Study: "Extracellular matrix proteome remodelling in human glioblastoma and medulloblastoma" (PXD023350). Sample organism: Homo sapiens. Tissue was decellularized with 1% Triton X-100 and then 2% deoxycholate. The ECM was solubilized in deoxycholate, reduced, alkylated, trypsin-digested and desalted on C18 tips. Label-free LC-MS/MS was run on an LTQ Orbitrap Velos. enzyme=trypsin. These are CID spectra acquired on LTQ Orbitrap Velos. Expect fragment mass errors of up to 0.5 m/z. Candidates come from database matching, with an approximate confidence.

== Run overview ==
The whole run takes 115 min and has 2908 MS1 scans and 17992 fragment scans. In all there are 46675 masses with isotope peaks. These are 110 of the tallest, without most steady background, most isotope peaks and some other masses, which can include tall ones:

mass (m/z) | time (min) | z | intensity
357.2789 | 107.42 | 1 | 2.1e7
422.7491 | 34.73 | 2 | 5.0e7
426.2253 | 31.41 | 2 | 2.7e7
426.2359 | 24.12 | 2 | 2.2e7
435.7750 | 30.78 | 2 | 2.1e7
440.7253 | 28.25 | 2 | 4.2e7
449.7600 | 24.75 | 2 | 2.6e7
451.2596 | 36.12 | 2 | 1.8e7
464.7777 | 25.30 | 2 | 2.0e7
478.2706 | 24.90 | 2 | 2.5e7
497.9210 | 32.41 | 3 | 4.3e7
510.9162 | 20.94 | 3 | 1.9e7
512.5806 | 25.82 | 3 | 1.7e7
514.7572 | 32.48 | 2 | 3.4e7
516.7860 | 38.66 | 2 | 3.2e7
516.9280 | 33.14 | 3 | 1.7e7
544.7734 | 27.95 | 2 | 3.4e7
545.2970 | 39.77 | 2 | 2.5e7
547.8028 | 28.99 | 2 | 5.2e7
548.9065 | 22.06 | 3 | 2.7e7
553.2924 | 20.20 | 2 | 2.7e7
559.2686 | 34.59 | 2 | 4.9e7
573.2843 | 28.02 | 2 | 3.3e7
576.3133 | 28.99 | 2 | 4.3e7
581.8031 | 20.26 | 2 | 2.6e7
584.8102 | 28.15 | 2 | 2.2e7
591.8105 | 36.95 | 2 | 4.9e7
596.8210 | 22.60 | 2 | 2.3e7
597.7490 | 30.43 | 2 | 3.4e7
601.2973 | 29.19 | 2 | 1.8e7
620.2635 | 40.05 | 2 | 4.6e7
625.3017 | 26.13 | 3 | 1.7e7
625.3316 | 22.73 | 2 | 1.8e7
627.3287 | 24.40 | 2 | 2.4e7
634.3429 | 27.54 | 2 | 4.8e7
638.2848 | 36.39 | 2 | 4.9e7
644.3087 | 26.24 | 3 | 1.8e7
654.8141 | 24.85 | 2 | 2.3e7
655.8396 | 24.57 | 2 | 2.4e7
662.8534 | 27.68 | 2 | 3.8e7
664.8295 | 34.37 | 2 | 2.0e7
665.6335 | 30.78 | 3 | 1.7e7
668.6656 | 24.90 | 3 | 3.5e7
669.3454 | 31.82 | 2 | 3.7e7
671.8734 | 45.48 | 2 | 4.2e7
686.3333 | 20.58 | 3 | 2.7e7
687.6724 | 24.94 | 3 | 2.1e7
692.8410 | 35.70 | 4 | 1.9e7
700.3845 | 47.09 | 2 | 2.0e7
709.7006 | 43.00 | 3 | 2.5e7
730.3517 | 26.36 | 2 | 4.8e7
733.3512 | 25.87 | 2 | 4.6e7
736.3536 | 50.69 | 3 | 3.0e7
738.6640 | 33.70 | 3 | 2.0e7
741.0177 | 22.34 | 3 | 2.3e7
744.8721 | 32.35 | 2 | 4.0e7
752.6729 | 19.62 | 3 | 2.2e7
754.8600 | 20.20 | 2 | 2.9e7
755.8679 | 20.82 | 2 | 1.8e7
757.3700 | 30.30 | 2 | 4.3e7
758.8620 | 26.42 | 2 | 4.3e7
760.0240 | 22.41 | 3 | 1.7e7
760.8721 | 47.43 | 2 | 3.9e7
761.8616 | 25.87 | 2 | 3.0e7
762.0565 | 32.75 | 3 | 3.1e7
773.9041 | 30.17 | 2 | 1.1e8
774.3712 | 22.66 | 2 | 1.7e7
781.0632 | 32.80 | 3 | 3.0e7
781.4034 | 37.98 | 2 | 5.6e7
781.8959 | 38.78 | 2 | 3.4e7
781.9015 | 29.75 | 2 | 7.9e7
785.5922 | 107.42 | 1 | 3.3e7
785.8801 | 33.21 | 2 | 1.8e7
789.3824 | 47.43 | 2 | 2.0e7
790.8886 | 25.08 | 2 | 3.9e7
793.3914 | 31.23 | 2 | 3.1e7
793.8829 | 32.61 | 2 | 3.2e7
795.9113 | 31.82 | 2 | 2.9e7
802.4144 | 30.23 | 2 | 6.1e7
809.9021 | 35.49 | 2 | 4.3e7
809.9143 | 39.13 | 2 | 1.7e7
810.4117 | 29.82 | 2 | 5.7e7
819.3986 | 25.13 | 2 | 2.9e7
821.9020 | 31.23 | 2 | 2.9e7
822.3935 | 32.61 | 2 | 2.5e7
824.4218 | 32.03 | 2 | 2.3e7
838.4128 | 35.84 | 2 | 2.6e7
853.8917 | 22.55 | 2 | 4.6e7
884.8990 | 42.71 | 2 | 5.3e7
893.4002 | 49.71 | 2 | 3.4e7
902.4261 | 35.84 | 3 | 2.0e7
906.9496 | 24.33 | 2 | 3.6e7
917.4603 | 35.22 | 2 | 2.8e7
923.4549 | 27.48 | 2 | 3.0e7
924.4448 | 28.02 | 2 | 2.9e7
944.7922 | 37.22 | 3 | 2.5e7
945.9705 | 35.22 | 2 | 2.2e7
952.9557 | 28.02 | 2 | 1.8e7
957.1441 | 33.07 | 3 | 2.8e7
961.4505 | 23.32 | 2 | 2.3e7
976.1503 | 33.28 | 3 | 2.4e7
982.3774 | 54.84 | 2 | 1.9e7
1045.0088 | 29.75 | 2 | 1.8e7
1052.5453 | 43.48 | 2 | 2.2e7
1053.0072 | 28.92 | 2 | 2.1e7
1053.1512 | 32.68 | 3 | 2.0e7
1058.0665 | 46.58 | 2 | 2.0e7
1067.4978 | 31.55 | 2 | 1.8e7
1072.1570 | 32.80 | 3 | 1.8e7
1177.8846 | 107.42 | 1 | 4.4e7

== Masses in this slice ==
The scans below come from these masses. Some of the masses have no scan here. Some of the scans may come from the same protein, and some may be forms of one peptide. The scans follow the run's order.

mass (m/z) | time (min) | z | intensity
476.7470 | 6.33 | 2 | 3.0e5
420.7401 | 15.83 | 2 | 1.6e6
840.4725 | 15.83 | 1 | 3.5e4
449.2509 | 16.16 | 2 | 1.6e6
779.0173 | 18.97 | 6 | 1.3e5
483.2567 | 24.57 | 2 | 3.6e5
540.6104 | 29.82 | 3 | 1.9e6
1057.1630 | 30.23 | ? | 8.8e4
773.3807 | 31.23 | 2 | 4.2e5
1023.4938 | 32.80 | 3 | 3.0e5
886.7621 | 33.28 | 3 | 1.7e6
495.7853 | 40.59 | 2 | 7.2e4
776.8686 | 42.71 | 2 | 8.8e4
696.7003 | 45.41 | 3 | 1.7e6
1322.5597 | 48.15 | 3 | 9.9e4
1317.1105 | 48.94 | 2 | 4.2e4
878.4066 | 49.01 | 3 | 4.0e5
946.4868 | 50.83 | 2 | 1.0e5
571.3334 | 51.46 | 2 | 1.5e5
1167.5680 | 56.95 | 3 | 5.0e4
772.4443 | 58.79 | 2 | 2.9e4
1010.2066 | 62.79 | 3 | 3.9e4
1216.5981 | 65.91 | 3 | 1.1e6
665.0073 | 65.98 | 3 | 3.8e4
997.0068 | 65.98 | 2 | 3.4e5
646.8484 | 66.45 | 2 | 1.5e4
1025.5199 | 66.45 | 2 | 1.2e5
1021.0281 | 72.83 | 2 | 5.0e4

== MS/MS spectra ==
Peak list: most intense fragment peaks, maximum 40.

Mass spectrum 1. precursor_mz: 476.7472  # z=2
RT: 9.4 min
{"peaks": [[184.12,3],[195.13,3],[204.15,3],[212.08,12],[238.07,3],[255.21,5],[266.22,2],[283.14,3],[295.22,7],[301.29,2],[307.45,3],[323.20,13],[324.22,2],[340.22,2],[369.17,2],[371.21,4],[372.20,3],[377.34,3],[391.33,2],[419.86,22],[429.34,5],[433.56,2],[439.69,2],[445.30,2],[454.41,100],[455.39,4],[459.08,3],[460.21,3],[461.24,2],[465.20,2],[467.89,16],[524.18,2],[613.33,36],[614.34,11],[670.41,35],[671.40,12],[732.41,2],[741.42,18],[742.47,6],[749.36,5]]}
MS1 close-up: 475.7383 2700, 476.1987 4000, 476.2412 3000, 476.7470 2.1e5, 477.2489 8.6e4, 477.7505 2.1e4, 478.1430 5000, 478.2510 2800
Best match: [Carbamidomethyl]-GPAGPSGPAGK
How sure: tentative, 55%
Other candidates: none close
Peak annotations: a2 184.12, y2 204.15, b2 212.08, a3 255.21, b3 283.14, b4 340.22, y9^2+ 371.21, y4 372.20, y10^2+ 419.86, y5 429.34, parent-H2O^2+ 467.89, b6 524.18, y7 613.33, y7 13C 614.34, y8 670.41, y8 13C 671.40, y9 741.42, y9 13C 742.47, b9 749.36

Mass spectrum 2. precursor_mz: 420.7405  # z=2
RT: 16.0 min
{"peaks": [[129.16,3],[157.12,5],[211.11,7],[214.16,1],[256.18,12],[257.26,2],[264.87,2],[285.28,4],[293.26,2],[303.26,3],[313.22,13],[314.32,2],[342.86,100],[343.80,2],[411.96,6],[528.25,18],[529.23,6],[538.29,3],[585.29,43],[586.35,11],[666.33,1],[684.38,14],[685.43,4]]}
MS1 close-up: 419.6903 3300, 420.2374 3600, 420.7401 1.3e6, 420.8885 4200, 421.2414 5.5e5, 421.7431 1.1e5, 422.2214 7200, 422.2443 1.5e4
Best match: GVVGPQGAR
How sure: firm, 99%
Other candidates: none close
Peak annotations: a2 129.16, b3 256.18, y3 303.26, b4 313.22, y7^2+ 342.86, parent-H2O^2+ 411.96, y5 528.25, y5 13C 529.23, b6 538.29, y6 585.29, y6 13C 586.35, y7 684.38, y7 13C 685.43

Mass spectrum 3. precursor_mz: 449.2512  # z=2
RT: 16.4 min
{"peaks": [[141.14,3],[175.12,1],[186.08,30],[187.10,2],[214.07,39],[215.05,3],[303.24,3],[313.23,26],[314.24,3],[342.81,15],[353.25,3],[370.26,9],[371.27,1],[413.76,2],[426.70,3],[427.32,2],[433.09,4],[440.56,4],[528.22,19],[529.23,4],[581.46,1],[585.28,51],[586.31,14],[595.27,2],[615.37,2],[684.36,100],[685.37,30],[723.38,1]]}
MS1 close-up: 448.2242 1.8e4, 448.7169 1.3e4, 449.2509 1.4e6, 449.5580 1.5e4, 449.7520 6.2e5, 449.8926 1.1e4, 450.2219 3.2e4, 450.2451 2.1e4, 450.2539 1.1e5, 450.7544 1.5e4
Relative to scan 2, this peptide measures about 57.02 Da heavier. Recurring here: scan 2's y3, y5, y6, y7 and y7^2+. Moved by the same mass: scan 2's b3 to 313.23, b4 to 370.26, b6 to 595.27.
Best match: [Carbamidomethyl]-GVVGPQGAR
How sure: fair, 65%
Other candidates: none close
Peak annotations: y1 175.12, a2 186.08, b2 214.07, y3 303.24, b3 313.23, y7^2+ 342.81, b4 370.26, b4 13C 371.27, y5 528.22, y5 13C 529.23, y6 585.28, y6 13C 586.31, b6 595.27, y7 684.36, y7 13C 685.37, b8 723.38

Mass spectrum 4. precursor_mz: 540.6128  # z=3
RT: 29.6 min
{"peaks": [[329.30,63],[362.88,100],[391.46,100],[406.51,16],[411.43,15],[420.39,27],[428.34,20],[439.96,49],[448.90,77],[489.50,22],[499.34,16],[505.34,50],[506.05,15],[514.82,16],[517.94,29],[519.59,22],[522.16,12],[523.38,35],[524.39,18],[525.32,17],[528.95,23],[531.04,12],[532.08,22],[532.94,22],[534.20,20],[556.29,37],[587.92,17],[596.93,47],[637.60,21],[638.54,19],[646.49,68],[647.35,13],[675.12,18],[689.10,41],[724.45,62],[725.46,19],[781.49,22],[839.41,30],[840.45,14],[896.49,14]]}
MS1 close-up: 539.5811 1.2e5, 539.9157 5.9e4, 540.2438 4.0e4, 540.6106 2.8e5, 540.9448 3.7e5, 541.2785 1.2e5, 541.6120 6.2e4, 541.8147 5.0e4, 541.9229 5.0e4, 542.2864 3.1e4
Best match: [Carbamidomethyl]-GETGPSGPVGPAGAVGPR
How sure: tentative, 55%
Other candidates: GE[Carbamidomethyl]TGPSGPVGPAGAVGPR (speculative, 20%)
Peak annotations under the best match: y3 329.30, y8^2+ 362.88, y9^2+ 391.46, b9-H2O^2+ 411.43, b9^2+ 420.39, y4 428.34, b10-H2O^2+ 439.96, b10^2+ 448.90, y11^2+ 489.50, y5 499.34, y12^2+ 517.94, b12^2+ 532.94, y6 556.29, b14-H2O^2+ 587.92, b14^2+ 596.93, b15^2+ 646.49, b16^2+ 675.12, y16^2+ 689.10, y8 724.45, y8 13C 725.46, y9 781.49, b9 839.41, b9 13C 840.45, b10 896.49

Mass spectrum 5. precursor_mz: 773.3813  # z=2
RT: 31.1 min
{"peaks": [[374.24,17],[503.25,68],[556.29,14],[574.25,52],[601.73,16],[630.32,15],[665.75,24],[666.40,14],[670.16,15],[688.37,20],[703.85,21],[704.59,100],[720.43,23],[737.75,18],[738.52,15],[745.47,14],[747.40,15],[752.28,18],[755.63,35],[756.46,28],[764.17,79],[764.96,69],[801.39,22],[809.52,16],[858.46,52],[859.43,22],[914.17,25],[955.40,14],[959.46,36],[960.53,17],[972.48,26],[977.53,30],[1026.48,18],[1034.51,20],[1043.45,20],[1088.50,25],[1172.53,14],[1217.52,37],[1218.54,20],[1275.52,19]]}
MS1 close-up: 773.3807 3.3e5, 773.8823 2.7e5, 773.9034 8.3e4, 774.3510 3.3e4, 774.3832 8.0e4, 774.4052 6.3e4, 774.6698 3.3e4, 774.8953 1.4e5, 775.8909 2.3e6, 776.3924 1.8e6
Best match: NTIEETGNLAEQAR
How sure: firm, 99%
Other candidates: none close
Peak annotations: y3 374.24, y4 503.25, y5-H2O 556.29, y5 574.25, y12^2+ 665.75, b6 688.37, parent-H2O^2+ 764.17, y7 801.39, y8 858.46, b9-NH3 955.40, y9 959.46, y9 13C 960.53, b9 972.48, b10-NH3 1026.48, b10 1043.45, y10 1088.50, b11 1172.53, y11 1217.52, y11 13C 1218.54

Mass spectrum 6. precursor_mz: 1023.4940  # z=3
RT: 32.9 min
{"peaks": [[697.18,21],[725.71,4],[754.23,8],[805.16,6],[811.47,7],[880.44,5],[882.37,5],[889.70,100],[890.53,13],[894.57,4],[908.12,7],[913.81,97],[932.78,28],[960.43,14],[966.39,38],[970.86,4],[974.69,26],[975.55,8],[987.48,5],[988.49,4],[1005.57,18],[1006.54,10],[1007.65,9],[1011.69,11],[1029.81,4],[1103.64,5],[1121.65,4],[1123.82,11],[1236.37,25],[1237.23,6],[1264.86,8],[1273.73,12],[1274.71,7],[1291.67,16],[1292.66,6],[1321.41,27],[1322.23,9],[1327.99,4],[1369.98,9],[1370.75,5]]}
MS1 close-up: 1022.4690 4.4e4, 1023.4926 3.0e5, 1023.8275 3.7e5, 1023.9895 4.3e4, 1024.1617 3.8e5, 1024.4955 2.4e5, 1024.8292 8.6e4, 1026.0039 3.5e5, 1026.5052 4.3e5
Best match: GDTGPP[Oxidation]GPQGLQGLP[Oxidation]GTGGPP[Oxidation]GENGKPGEP[Oxidation]GPK
How sure: speculative, 15%
Other candidates: GDTGPP[Oxidation]GPQGLQGLP[Oxidation]GTGGPP[Oxidation]GENGKP[Oxidation]GEPGPK (speculative, 10%); GDTGPP[Oxidation]GPQGLQGLP[Oxidation]GTGGPPGENGKP[Oxidation]GEP[Oxidation]GPK (speculative, 5%)
Peak annotations under the best match: y7 or y14^2+ 697.18, b10 880.44, y9 882.37, y19^2+ 889.70, y29^3+ 913.81, y30^3+ 932.78, y31^3+ 966.39, y21^2+ 974.69, b12-H2O 1103.64, b12 1121.65, y24^2+ 1123.82, y26^2+ 1236.37, y27^2+ 1264.86, b14-H2O 1273.73, b14-H2O 13C 1274.71, b14 1291.67, b14 13C 1292.66, y28^2+ 1321.41, b29^2+ 1327.99, y29^2+ 1369.98

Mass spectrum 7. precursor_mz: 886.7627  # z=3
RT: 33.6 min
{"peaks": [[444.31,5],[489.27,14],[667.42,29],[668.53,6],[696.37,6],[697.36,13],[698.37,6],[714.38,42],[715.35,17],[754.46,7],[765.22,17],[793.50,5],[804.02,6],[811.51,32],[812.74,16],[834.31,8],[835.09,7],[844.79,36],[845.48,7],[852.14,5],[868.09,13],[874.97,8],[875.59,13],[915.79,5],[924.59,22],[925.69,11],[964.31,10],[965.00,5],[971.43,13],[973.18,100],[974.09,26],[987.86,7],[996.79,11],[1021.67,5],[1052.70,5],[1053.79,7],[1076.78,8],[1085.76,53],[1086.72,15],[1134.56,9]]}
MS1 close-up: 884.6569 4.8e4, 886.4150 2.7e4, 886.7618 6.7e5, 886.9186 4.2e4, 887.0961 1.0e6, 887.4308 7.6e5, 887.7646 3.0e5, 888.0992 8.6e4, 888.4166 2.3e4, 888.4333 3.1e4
Best match: GFP[Oxidation]GNPGAP[Oxidation]GSPGPAGQQGAIGSP[Oxidation]GPAGPR
How sure: speculative, 30%
Other candidates: none close
Peak annotations: b5 489.27, y7 667.42, y7 13C 668.53, b8-H2O 696.37, b8-NH3 697.36, b8-NH3 13C 698.37, b8 714.38, b8 13C 715.35, y8 754.46, y9-H2O 793.50, b18^2+ 804.02, y9 811.51, y19^2+ 844.79, b20^2+ 868.09, y10 924.59, y10 13C 925.69, b11 971.43, y22^2+ 973.18, b23^2+ 996.79, y12 1052.70, y25-H2O^2+ 1076.78, y25^2+ 1085.76

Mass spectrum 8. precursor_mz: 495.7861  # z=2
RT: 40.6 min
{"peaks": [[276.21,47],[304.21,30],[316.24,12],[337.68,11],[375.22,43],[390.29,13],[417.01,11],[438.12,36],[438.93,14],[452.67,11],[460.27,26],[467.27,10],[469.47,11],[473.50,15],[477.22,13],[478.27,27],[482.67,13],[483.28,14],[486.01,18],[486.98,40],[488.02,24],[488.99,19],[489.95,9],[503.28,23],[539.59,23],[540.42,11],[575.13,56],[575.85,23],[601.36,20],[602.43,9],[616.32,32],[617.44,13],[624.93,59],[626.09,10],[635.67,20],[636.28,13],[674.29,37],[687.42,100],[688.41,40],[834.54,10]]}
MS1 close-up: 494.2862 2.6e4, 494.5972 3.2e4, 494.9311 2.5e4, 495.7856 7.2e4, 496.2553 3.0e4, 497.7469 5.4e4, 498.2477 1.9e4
Best match: [Carbamidomethyl]-VFAILENK
How sure: good, 85%
Other candidates: none close
Peak annotations: a2 276.21, b2 304.21, b3 375.22, y3 390.29, a4 460.27, parent-H2O^2+ 486.98, y4 503.28, b5 601.36, b5 13C 602.43, y5 616.32, y5 13C 617.44, y6 687.42, y6 13C 688.41, y7 834.54

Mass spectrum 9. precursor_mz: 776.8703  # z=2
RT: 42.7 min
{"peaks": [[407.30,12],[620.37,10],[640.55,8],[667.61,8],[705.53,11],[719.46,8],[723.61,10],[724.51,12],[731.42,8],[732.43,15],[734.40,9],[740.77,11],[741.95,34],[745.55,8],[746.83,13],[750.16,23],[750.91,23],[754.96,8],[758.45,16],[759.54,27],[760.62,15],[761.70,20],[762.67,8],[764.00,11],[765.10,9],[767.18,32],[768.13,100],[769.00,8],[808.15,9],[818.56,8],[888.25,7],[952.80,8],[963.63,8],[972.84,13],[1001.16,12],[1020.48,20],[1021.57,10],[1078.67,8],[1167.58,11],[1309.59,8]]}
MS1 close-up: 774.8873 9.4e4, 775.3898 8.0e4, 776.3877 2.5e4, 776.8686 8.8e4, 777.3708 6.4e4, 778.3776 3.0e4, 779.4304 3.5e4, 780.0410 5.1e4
Best match: [Carbamidomethyl]-LNTFGDEVFNDPK
How sure: fair, 70%
Other candidates: none close
Peak annotations: y5 620.37, b6 705.53, y6 719.46, parent-H2O^2+ 768.13, y8 963.63, y9 1020.48, y9 13C 1021.57, y10 1167.58, b11 1309.59

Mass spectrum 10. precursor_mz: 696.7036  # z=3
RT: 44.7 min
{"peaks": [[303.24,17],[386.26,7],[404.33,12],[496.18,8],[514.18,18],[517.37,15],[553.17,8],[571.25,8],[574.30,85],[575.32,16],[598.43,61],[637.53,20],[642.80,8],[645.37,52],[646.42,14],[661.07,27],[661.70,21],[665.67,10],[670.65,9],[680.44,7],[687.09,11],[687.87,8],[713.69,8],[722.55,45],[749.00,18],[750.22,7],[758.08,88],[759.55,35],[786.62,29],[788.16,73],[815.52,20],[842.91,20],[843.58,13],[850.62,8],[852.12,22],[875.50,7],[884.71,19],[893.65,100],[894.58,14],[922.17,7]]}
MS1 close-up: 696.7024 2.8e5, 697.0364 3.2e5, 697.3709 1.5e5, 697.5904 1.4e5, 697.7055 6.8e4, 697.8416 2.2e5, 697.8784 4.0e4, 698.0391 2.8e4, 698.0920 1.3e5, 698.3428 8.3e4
Best match: GSP[Oxidation]GAQGPPGAP[Oxidation]GPLGIAGITGAR
How sure: tentative, 40%
Other candidates: none close
Peak annotations: y3 303.24, y4 404.33, b6-H2O 496.18, b6 514.18, y5 517.37, b7-H2O 553.17, b7 571.25, y6 574.30, y6 13C 575.32, y13^2+ 598.43, b15^2+ 637.53, y7 645.37, y7 13C 646.42, b17-H2O^2+ 713.69, b17^2+ 722.55, b18-H2O^2+ 749.00, b18^2+ 758.08, y17^2+ 759.55, b19^2+ 786.62, y18^2+ 788.16, y9 815.52, b20^2+ or y19-H2O^2+ 842.91, y19^2+ 852.12, b11-H2O 875.50, b21-H2O^2+ 884.71, b21^2+ or b11 893.65, b22^2+ 922.17

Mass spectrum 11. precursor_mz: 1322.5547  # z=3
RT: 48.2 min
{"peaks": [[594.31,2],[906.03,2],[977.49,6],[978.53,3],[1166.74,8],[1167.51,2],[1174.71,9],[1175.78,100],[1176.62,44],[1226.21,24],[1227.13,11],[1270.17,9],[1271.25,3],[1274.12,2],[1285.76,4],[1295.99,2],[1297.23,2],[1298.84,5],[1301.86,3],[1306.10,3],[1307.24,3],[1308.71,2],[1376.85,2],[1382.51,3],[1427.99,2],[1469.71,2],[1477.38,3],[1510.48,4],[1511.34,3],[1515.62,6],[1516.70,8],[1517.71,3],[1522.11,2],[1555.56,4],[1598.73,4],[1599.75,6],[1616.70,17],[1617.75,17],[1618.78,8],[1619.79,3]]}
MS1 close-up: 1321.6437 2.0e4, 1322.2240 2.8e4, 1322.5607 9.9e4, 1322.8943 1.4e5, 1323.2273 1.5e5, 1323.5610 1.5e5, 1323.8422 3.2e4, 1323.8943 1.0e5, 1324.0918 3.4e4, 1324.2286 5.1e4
Best match: IEC[Carbamidomethyl]QDVLDC[Carbamidomethyl]ADPVTPPGEC[Carbamidomethyl]C[Carbamidomethyl]PVC[Carbamidomethyl]SQTPGGGN[Deamidated]TNFGR
How sure: tentative, 45%
Other candidates: IEC[Carbamidomethyl]QDVLDC[Carbamidomethyl]ADPVTPPGEC[Carbamidomethyl]C[Carbamidomethyl]PVC[Carbamidomethyl]SQTPGGGNTN[Deamidated]FGR (speculative, 10%)
Peak annotations under the best match: y5 594.31, y10 977.49, y10 13C 978.53, y22-H2O^2+ 1166.74, y22^2+ 1175.78, y23^2+ 1226.21, b13 1515.62, b14-H2O 1598.73, b14-NH3 1599.75, b14 1616.70, b14 13C 1617.75

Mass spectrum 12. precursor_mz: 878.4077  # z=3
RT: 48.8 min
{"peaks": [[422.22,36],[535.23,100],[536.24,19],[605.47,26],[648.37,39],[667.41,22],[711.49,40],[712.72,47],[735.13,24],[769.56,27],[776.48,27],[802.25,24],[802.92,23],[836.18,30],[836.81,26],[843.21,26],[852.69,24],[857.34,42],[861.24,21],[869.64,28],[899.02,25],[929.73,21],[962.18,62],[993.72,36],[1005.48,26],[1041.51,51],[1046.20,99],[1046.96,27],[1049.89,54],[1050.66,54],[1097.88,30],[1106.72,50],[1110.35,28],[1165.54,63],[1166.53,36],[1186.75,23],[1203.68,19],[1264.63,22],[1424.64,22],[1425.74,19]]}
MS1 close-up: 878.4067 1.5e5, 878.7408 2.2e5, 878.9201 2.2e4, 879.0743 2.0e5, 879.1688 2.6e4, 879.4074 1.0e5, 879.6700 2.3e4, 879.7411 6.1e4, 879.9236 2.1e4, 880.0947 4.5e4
Best match: DIWKPAPC[Carbamidomethyl]QIC[Carbamidomethyl]VC[Carbamidomethyl]DNGAILC[Carbamidomethyl]DK
How sure: firm, 99%
Other candidates: none close
Peak annotations: y3 422.22, y4 535.23, y4 13C 536.24, b10^2+ 605.47, y5 648.37, b6 711.49, y12^2+ 712.72, b12^2+ 735.13, y13^2+ 769.56, y7 776.48, b15^2+ 929.73, y16^2+ 962.18, b17^2+ 993.72, y9 1005.48, y18^2+ 1046.20, b18^2+ 1049.89, b19^2+ 1106.72, y19^2+ 1110.35, y10 1165.54, y10 13C 1166.53, b20^2+ 1186.75, y11 1264.63, y12 1424.64, y12 13C 1425.74

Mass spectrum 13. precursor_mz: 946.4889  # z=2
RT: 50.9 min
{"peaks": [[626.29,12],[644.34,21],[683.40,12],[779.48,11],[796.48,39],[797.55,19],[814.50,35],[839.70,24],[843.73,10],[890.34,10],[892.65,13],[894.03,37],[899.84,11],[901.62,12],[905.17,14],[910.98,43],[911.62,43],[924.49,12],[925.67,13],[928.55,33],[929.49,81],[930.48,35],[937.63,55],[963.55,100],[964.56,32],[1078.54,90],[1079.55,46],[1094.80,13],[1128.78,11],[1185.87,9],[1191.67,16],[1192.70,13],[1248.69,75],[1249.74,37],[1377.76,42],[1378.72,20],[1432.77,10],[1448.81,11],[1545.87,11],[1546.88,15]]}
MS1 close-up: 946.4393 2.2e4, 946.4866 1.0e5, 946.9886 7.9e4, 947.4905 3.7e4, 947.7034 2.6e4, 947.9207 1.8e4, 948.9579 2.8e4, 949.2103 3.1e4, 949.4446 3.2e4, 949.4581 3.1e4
Best match: ITQTAEGLDPENYLSIK
How sure: firm, 99%
Other candidates: none close
Peak annotations: b6-H2O 626.29, b6 644.34, b7-H2O 683.40, b8-H2O 796.48, b8-H2O 13C 797.55, b8 814.50, y15^2+ 839.70, b9 929.49, b9 13C 930.48, parent-H2O^2+ 937.63, y8 963.55, y8 13C 964.56, y9 1078.54, y9 13C 1079.55, y10 1191.67, y10 13C 1192.70, y11 1248.69, y11 13C 1249.74, y12 1377.76, y12 13C 1378.72, b13 1432.77, y13 1448.81, b14 1545.87

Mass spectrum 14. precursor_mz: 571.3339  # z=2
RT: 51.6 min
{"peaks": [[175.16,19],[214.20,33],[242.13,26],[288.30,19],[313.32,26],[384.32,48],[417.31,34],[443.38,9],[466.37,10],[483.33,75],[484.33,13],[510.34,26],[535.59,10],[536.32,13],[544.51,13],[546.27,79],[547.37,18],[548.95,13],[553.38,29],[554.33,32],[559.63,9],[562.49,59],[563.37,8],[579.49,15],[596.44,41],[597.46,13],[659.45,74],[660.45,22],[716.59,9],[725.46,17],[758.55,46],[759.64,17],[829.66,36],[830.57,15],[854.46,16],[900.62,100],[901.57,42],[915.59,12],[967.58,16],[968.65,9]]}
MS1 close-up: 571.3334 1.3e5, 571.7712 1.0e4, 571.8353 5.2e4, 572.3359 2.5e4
Best match: [Carbamidomethyl]-ALAAVLEELR
How sure: fair, 70%
Other candidates: none close
Peak annotations: y1 175.16, a2 214.20, b2 242.13, y2 288.30, b3 313.32, b4 384.32, y3 417.31, b5 483.33, b5 13C 484.33, y4 546.27, y4 13C 547.37, parent-H2O^2+ 562.49, b6 596.44, b6 13C 597.46, y5 659.45, y5 13C 660.45, b7 725.46, y6 758.55, y6 13C 759.64, y7 829.66, y7 13C 830.57, b8 854.46, y8 900.62, y8 13C 901.57, b9 967.58, b9 13C 968.65

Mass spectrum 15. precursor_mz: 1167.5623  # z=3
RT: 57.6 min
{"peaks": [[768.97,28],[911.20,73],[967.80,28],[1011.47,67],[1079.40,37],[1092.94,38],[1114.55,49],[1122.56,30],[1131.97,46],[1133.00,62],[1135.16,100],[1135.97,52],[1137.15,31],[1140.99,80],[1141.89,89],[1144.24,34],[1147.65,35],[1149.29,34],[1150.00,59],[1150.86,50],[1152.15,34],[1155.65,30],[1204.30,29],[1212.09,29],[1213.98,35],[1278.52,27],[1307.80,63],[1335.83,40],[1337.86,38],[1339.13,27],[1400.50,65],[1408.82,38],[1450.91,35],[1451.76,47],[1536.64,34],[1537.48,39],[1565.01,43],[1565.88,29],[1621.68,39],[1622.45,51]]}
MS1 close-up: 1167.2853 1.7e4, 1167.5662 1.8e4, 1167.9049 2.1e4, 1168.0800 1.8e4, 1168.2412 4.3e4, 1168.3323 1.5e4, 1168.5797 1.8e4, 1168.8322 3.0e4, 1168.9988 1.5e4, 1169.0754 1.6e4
Best match: [Carbamidomethyl]-TTIDLTEDENQYSIGNLKPDTEYEVSLISR
How sure: speculative, 30%
Other candidates: none close
Peak annotations: y13^2+ 768.97, y16^2+ 911.20, y17^2+ or y25^3+ 967.80, y18^2+ 1011.47, y19^2+ 1092.94, y21^2+ 1213.98, y22^2+ 1278.52, y23^2+ 1335.83, y24^2+ 1400.50, y12 1408.82, y25^2+ 1450.91, y13 1536.64, y13 13C 1537.48, y27^2+ 1565.01, y28^2+ 1621.68

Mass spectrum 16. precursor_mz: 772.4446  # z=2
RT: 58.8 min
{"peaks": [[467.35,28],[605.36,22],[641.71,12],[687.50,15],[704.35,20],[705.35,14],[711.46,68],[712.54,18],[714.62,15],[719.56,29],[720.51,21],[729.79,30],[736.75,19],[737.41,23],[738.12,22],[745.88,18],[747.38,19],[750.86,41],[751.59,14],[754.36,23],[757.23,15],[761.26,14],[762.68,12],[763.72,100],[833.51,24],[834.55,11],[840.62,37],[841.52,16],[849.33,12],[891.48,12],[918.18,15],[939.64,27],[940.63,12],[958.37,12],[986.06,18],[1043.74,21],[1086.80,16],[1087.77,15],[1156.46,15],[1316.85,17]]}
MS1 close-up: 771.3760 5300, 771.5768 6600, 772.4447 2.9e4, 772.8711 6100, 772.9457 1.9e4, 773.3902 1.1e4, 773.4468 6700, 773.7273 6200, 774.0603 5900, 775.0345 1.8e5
Best match: [Carbamidomethyl]-GLTEFVEPIIQIK
How sure: fair, 65%
Other candidates: none close
Peak annotations: b5 605.36, b6 704.35, y6 711.46, y6 13C 712.54, parent-H2O^2+ 763.72, b7 833.51, b7 13C 834.55, y7 840.62, y7 13C 841.52, y8 939.64, y8 13C 940.63, b9 1043.74, y9 1086.80, y11 1316.85

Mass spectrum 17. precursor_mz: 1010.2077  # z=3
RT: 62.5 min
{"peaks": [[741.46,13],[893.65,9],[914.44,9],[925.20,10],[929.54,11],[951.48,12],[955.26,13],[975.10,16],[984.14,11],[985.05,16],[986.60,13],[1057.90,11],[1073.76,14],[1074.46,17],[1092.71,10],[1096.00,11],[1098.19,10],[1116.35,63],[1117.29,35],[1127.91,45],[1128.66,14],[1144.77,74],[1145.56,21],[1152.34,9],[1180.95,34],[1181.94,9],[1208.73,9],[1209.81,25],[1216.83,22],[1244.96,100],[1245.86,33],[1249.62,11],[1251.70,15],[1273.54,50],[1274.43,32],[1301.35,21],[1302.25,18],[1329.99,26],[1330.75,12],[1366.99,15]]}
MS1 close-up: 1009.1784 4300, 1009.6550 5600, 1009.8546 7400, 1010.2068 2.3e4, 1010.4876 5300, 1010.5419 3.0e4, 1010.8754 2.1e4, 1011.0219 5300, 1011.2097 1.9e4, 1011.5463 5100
Best match: AGLELGAEPETIVNSGLISPEGLAIDH[Carbamidomethyl]IR
How sure: speculative, 25%
Other candidates: AGLELGAEPETIVNSGLISPEGLAID[Carbamidomethyl]HIR (speculative, 5%)
Peak annotations under the best match: b8 or b15^2+ 741.46, y8 951.48, b20^2+ 975.10, y20^2+ 1096.00, y21^2+ 1144.77, b25^2+ 1216.83, y23^2+ 1244.96, y24^2+ 1273.54, y25^2+ 1329.99

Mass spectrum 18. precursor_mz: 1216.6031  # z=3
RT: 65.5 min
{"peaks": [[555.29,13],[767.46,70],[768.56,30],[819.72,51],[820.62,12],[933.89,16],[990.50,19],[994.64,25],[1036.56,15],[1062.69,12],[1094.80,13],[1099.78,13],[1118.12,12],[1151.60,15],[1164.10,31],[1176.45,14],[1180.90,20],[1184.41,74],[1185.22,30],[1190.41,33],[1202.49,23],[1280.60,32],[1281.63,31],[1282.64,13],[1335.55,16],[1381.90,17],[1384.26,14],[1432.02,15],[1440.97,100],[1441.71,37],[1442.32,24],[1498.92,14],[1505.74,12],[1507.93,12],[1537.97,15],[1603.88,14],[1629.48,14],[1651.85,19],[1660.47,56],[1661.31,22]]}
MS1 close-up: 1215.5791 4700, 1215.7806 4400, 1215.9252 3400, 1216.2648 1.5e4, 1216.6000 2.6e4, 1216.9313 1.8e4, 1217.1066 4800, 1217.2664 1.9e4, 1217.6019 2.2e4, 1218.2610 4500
Best match: VEYELSEEGDEPQYLDLPSTATSVNIPDLLPGR selected as M+1
How sure: speculative, 35%
Other candidates: VEYELSEEGDEPQ[Deamidated]YLDLPSTATSVNIPDLLPGR (speculative, 15%); VEYELSEEGDEPQYLDLPSTATSVN[Deamidated]IPDLLPGR (speculative, 15%)
Peak annotations under the best match: y5 555.29, y7 767.46, y7 13C 768.56, y16^2+ 819.72, y18^2+ 933.89, y19^2+ 990.50, y9 994.64, b9 1036.56, y20-H2O^2+ 1062.69, b10 1151.60, y11 1180.90, y22^2+ 1184.41, b11 1280.60, b25^2+ 1384.26, b26-H2O^2+ 1432.02, b26^2+ 1440.97, b13 1505.74, b28-H2O^2+ 1537.97

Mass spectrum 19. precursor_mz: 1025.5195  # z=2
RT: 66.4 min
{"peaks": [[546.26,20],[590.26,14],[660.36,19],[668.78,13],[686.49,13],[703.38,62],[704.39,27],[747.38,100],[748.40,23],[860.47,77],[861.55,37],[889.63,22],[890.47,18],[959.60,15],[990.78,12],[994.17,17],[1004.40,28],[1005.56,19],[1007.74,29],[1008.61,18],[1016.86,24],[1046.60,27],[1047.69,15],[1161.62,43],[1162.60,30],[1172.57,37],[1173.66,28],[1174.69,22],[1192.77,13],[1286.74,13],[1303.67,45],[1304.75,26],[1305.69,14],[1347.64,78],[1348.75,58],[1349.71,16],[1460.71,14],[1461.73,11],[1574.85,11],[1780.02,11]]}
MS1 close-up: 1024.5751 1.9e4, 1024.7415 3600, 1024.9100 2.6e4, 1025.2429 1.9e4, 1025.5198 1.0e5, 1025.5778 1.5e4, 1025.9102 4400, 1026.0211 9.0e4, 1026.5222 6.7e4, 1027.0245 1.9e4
Best match: [Carbamidomethyl]-LTGFNIWDSVLSNEEIR
How sure: fair, 70%
Other candidates: none close
Peak annotations: y4 546.26, b5 590.26, y5 660.36, b6-NH3 686.49, b6 703.38, b6 13C 704.39, y6 747.38, y6 13C 748.40, y7 860.47, y7 13C 861.55, y8 959.60, b8 1004.40, b8 13C 1005.56, parent-H2O^2+ 1016.86, y9 1046.60, y9 13C 1047.69, y10 1161.62, y10 13C 1162.60, b10-H2O 1172.57, b10-H2O 13C 1173.66, b11-NH3 1286.74, b11 1303.67, b11 13C 1304.75, y11 1347.64, y11 13C 1348.75, y12 1460.71, y12 13C 1461.73, y13 1574.85

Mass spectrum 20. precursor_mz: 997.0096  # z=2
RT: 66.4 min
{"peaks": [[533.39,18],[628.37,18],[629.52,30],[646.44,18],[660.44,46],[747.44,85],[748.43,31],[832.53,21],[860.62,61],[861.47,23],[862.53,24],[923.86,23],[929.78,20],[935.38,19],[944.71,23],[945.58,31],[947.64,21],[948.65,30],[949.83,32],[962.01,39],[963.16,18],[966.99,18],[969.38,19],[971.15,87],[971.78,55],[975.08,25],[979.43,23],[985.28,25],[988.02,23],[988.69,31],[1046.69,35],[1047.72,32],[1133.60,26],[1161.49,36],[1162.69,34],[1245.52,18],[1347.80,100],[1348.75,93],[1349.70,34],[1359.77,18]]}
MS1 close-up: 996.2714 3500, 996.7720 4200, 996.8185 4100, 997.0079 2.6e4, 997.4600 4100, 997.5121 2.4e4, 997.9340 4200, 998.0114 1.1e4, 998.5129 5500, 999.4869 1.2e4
Best match: LTGFNIWDSVLSNEEIR
How sure: firm, 99%
Other candidates: none close
Peak annotations: b5 533.39, b6-H2O 628.37, b6-NH3 629.52, b6 646.44, y5 660.44, y6 747.44, y6 13C 748.43, b7 832.53, y7 860.62, y7 13C 861.47, b8 947.64, parent-H2O^2+ 988.02, y9 1046.69, b10 1133.60, y10 1161.49, y11 1347.80, y11 13C 1348.75

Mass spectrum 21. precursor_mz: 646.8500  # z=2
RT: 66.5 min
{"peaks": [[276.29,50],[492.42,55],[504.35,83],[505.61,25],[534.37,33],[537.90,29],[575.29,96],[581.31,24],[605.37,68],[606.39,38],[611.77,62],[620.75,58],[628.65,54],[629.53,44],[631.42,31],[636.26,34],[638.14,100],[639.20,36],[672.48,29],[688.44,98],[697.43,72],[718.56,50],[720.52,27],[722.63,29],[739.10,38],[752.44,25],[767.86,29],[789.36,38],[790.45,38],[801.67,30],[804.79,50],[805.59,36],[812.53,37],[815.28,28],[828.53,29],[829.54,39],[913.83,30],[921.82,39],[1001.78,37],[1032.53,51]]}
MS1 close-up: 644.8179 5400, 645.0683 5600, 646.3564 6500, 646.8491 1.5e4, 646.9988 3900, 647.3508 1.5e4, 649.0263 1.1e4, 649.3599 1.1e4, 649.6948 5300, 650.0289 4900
Best match: [Carbamidomethyl]-SFEALLADLTR
How sure: fair, 70%
Other candidates: none close
Peak annotations: y2 276.29, b4 492.42, y4 504.35, y5 575.29, b5 605.37, parent-H2O^2+ 638.14, y6 688.44, b6 718.56, b7 789.36, y7 801.67, y9 1001.78

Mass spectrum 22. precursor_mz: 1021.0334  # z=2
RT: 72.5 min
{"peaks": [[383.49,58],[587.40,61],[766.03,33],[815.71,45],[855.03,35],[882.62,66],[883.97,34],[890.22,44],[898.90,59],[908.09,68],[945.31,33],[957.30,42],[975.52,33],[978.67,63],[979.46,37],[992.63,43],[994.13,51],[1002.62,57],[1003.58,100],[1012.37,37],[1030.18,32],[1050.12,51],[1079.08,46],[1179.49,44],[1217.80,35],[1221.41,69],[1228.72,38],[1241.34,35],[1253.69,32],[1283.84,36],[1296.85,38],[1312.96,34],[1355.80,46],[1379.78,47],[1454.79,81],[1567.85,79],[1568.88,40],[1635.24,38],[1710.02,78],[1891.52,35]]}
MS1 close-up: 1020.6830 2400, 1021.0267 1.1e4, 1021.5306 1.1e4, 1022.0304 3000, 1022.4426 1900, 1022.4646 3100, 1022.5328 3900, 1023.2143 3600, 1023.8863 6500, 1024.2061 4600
Best match: [Carbamidomethyl]-FQLTDC[Carbamidomethyl]QIYEVLSVIR
How sure: tentative, 40%
Other candidates: none close
Peak annotations: y5 587.40, y7 815.71, y14^2+ 855.03, y8 978.67, parent-H2O^2+ 1012.37, b10 1355.80, y11 1379.78, b11 1454.79, b12 1567.85, b12 13C 1568.88

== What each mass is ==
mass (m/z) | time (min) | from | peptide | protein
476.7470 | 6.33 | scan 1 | [Carbamidomethyl]-GPAGPSGPAGK (uncertain) | COL1A2, if the peptide is right
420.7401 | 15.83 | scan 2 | GVVGPQGAR | COL1A2
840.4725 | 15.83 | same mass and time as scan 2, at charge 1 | GVVGPQGAR | COL1A2
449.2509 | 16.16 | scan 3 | [Carbamidomethyl]-GVVGPQGAR (uncertain) | COL1A2, if the peptide is right
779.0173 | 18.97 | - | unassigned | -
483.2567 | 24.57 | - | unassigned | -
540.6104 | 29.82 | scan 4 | [Carbamidomethyl]-GETGPSGPVGPAGAVGPR (uncertain) | COL1A2, if the peptide is right
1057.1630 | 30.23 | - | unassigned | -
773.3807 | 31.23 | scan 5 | NTIEETGNLAEQAR | LAMC1
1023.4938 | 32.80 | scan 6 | GDTGPP[Oxidation]GPQGLQGLP[Oxidation]GTGGPP[Oxidation]GENGKPGEP[Oxidation]GPK (only a guess) | COL3A1, if the peptide is right
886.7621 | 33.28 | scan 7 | GFP[Oxidation]GNPGAP[Oxidation]GSPGPAGQQGAIGSP[Oxidation]GPAGPR (only a guess) | COL3A1, if the peptide is right
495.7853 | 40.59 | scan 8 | [Carbamidomethyl]-VFAILENK | TNC
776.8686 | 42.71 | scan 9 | [Carbamidomethyl]-LNTFGDEVFNDPK (uncertain) | LAMC1, if the peptide is right
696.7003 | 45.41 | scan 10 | GSP[Oxidation]GAQGPPGAP[Oxidation]GPLGIAGITGAR (only a guess) | COL3A1, if the peptide is right
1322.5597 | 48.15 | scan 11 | IEC[Carbamidomethyl]QDVLDC[Carbamidomethyl]ADPVTPPGEC[Carbamidomethyl]C[Carbamidomethyl]PVC[Carbamidomethyl]SQTPGGGN[Deamidated]TNFGR (only a guess) | COL5A2, if the peptide is right
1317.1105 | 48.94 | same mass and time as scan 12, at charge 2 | DIWKPAPC[Carbamidomethyl]QIC[Carbamidomethyl]VC[Carbamidomethyl]DNGAILC[Carbamidomethyl]DK | COL5A2
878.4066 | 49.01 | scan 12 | DIWKPAPC[Carbamidomethyl]QIC[Carbamidomethyl]VC[Carbamidomethyl]DNGAILC[Carbamidomethyl]DK | COL5A2
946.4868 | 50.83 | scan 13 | ITQTAEGLDPENYLSIK | NID2
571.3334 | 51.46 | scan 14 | [Carbamidomethyl]-ALAAVLEELR (uncertain) | PTX3, if the peptide is right
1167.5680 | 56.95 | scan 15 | [Carbamidomethyl]-TTIDLTEDENQYSIGNLKPDTEYEVSLISR (only a guess) | TNC, if the peptide is right
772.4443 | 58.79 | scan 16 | [Carbamidomethyl]-GLTEFVEPIIQIK (uncertain) | MMRN1, if the peptide is right
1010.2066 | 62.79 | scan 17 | AGLELGAEPETIVNSGLISPEGLAIDH[Carbamidomethyl]IR (only a guess) | NID2, if the peptide is right
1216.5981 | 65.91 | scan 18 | VEYELSEEGDEPQYLDLPSTATSVNIPDLLPGR selected as M+1 (only a guess) | FN1, if the peptide is right
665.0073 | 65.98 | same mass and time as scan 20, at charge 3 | LTGFNIWDSVLSNEEIR | PTX3
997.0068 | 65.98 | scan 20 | LTGFNIWDSVLSNEEIR | PTX3
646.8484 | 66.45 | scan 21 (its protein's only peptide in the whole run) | [Carbamidomethyl]-SFEALLADLTR (uncertain) | DCLK1, if the peptide is right (rests on one peptide)
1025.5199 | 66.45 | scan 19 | [Carbamidomethyl]-LTGFNIWDSVLSNEEIR (uncertain) | PTX3, if the peptide is right
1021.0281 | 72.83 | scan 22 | [Carbamidomethyl]-FQLTDC[Carbamidomethyl]QIYEVLSVIR (only a guess) | DPYSL2, if the peptide is right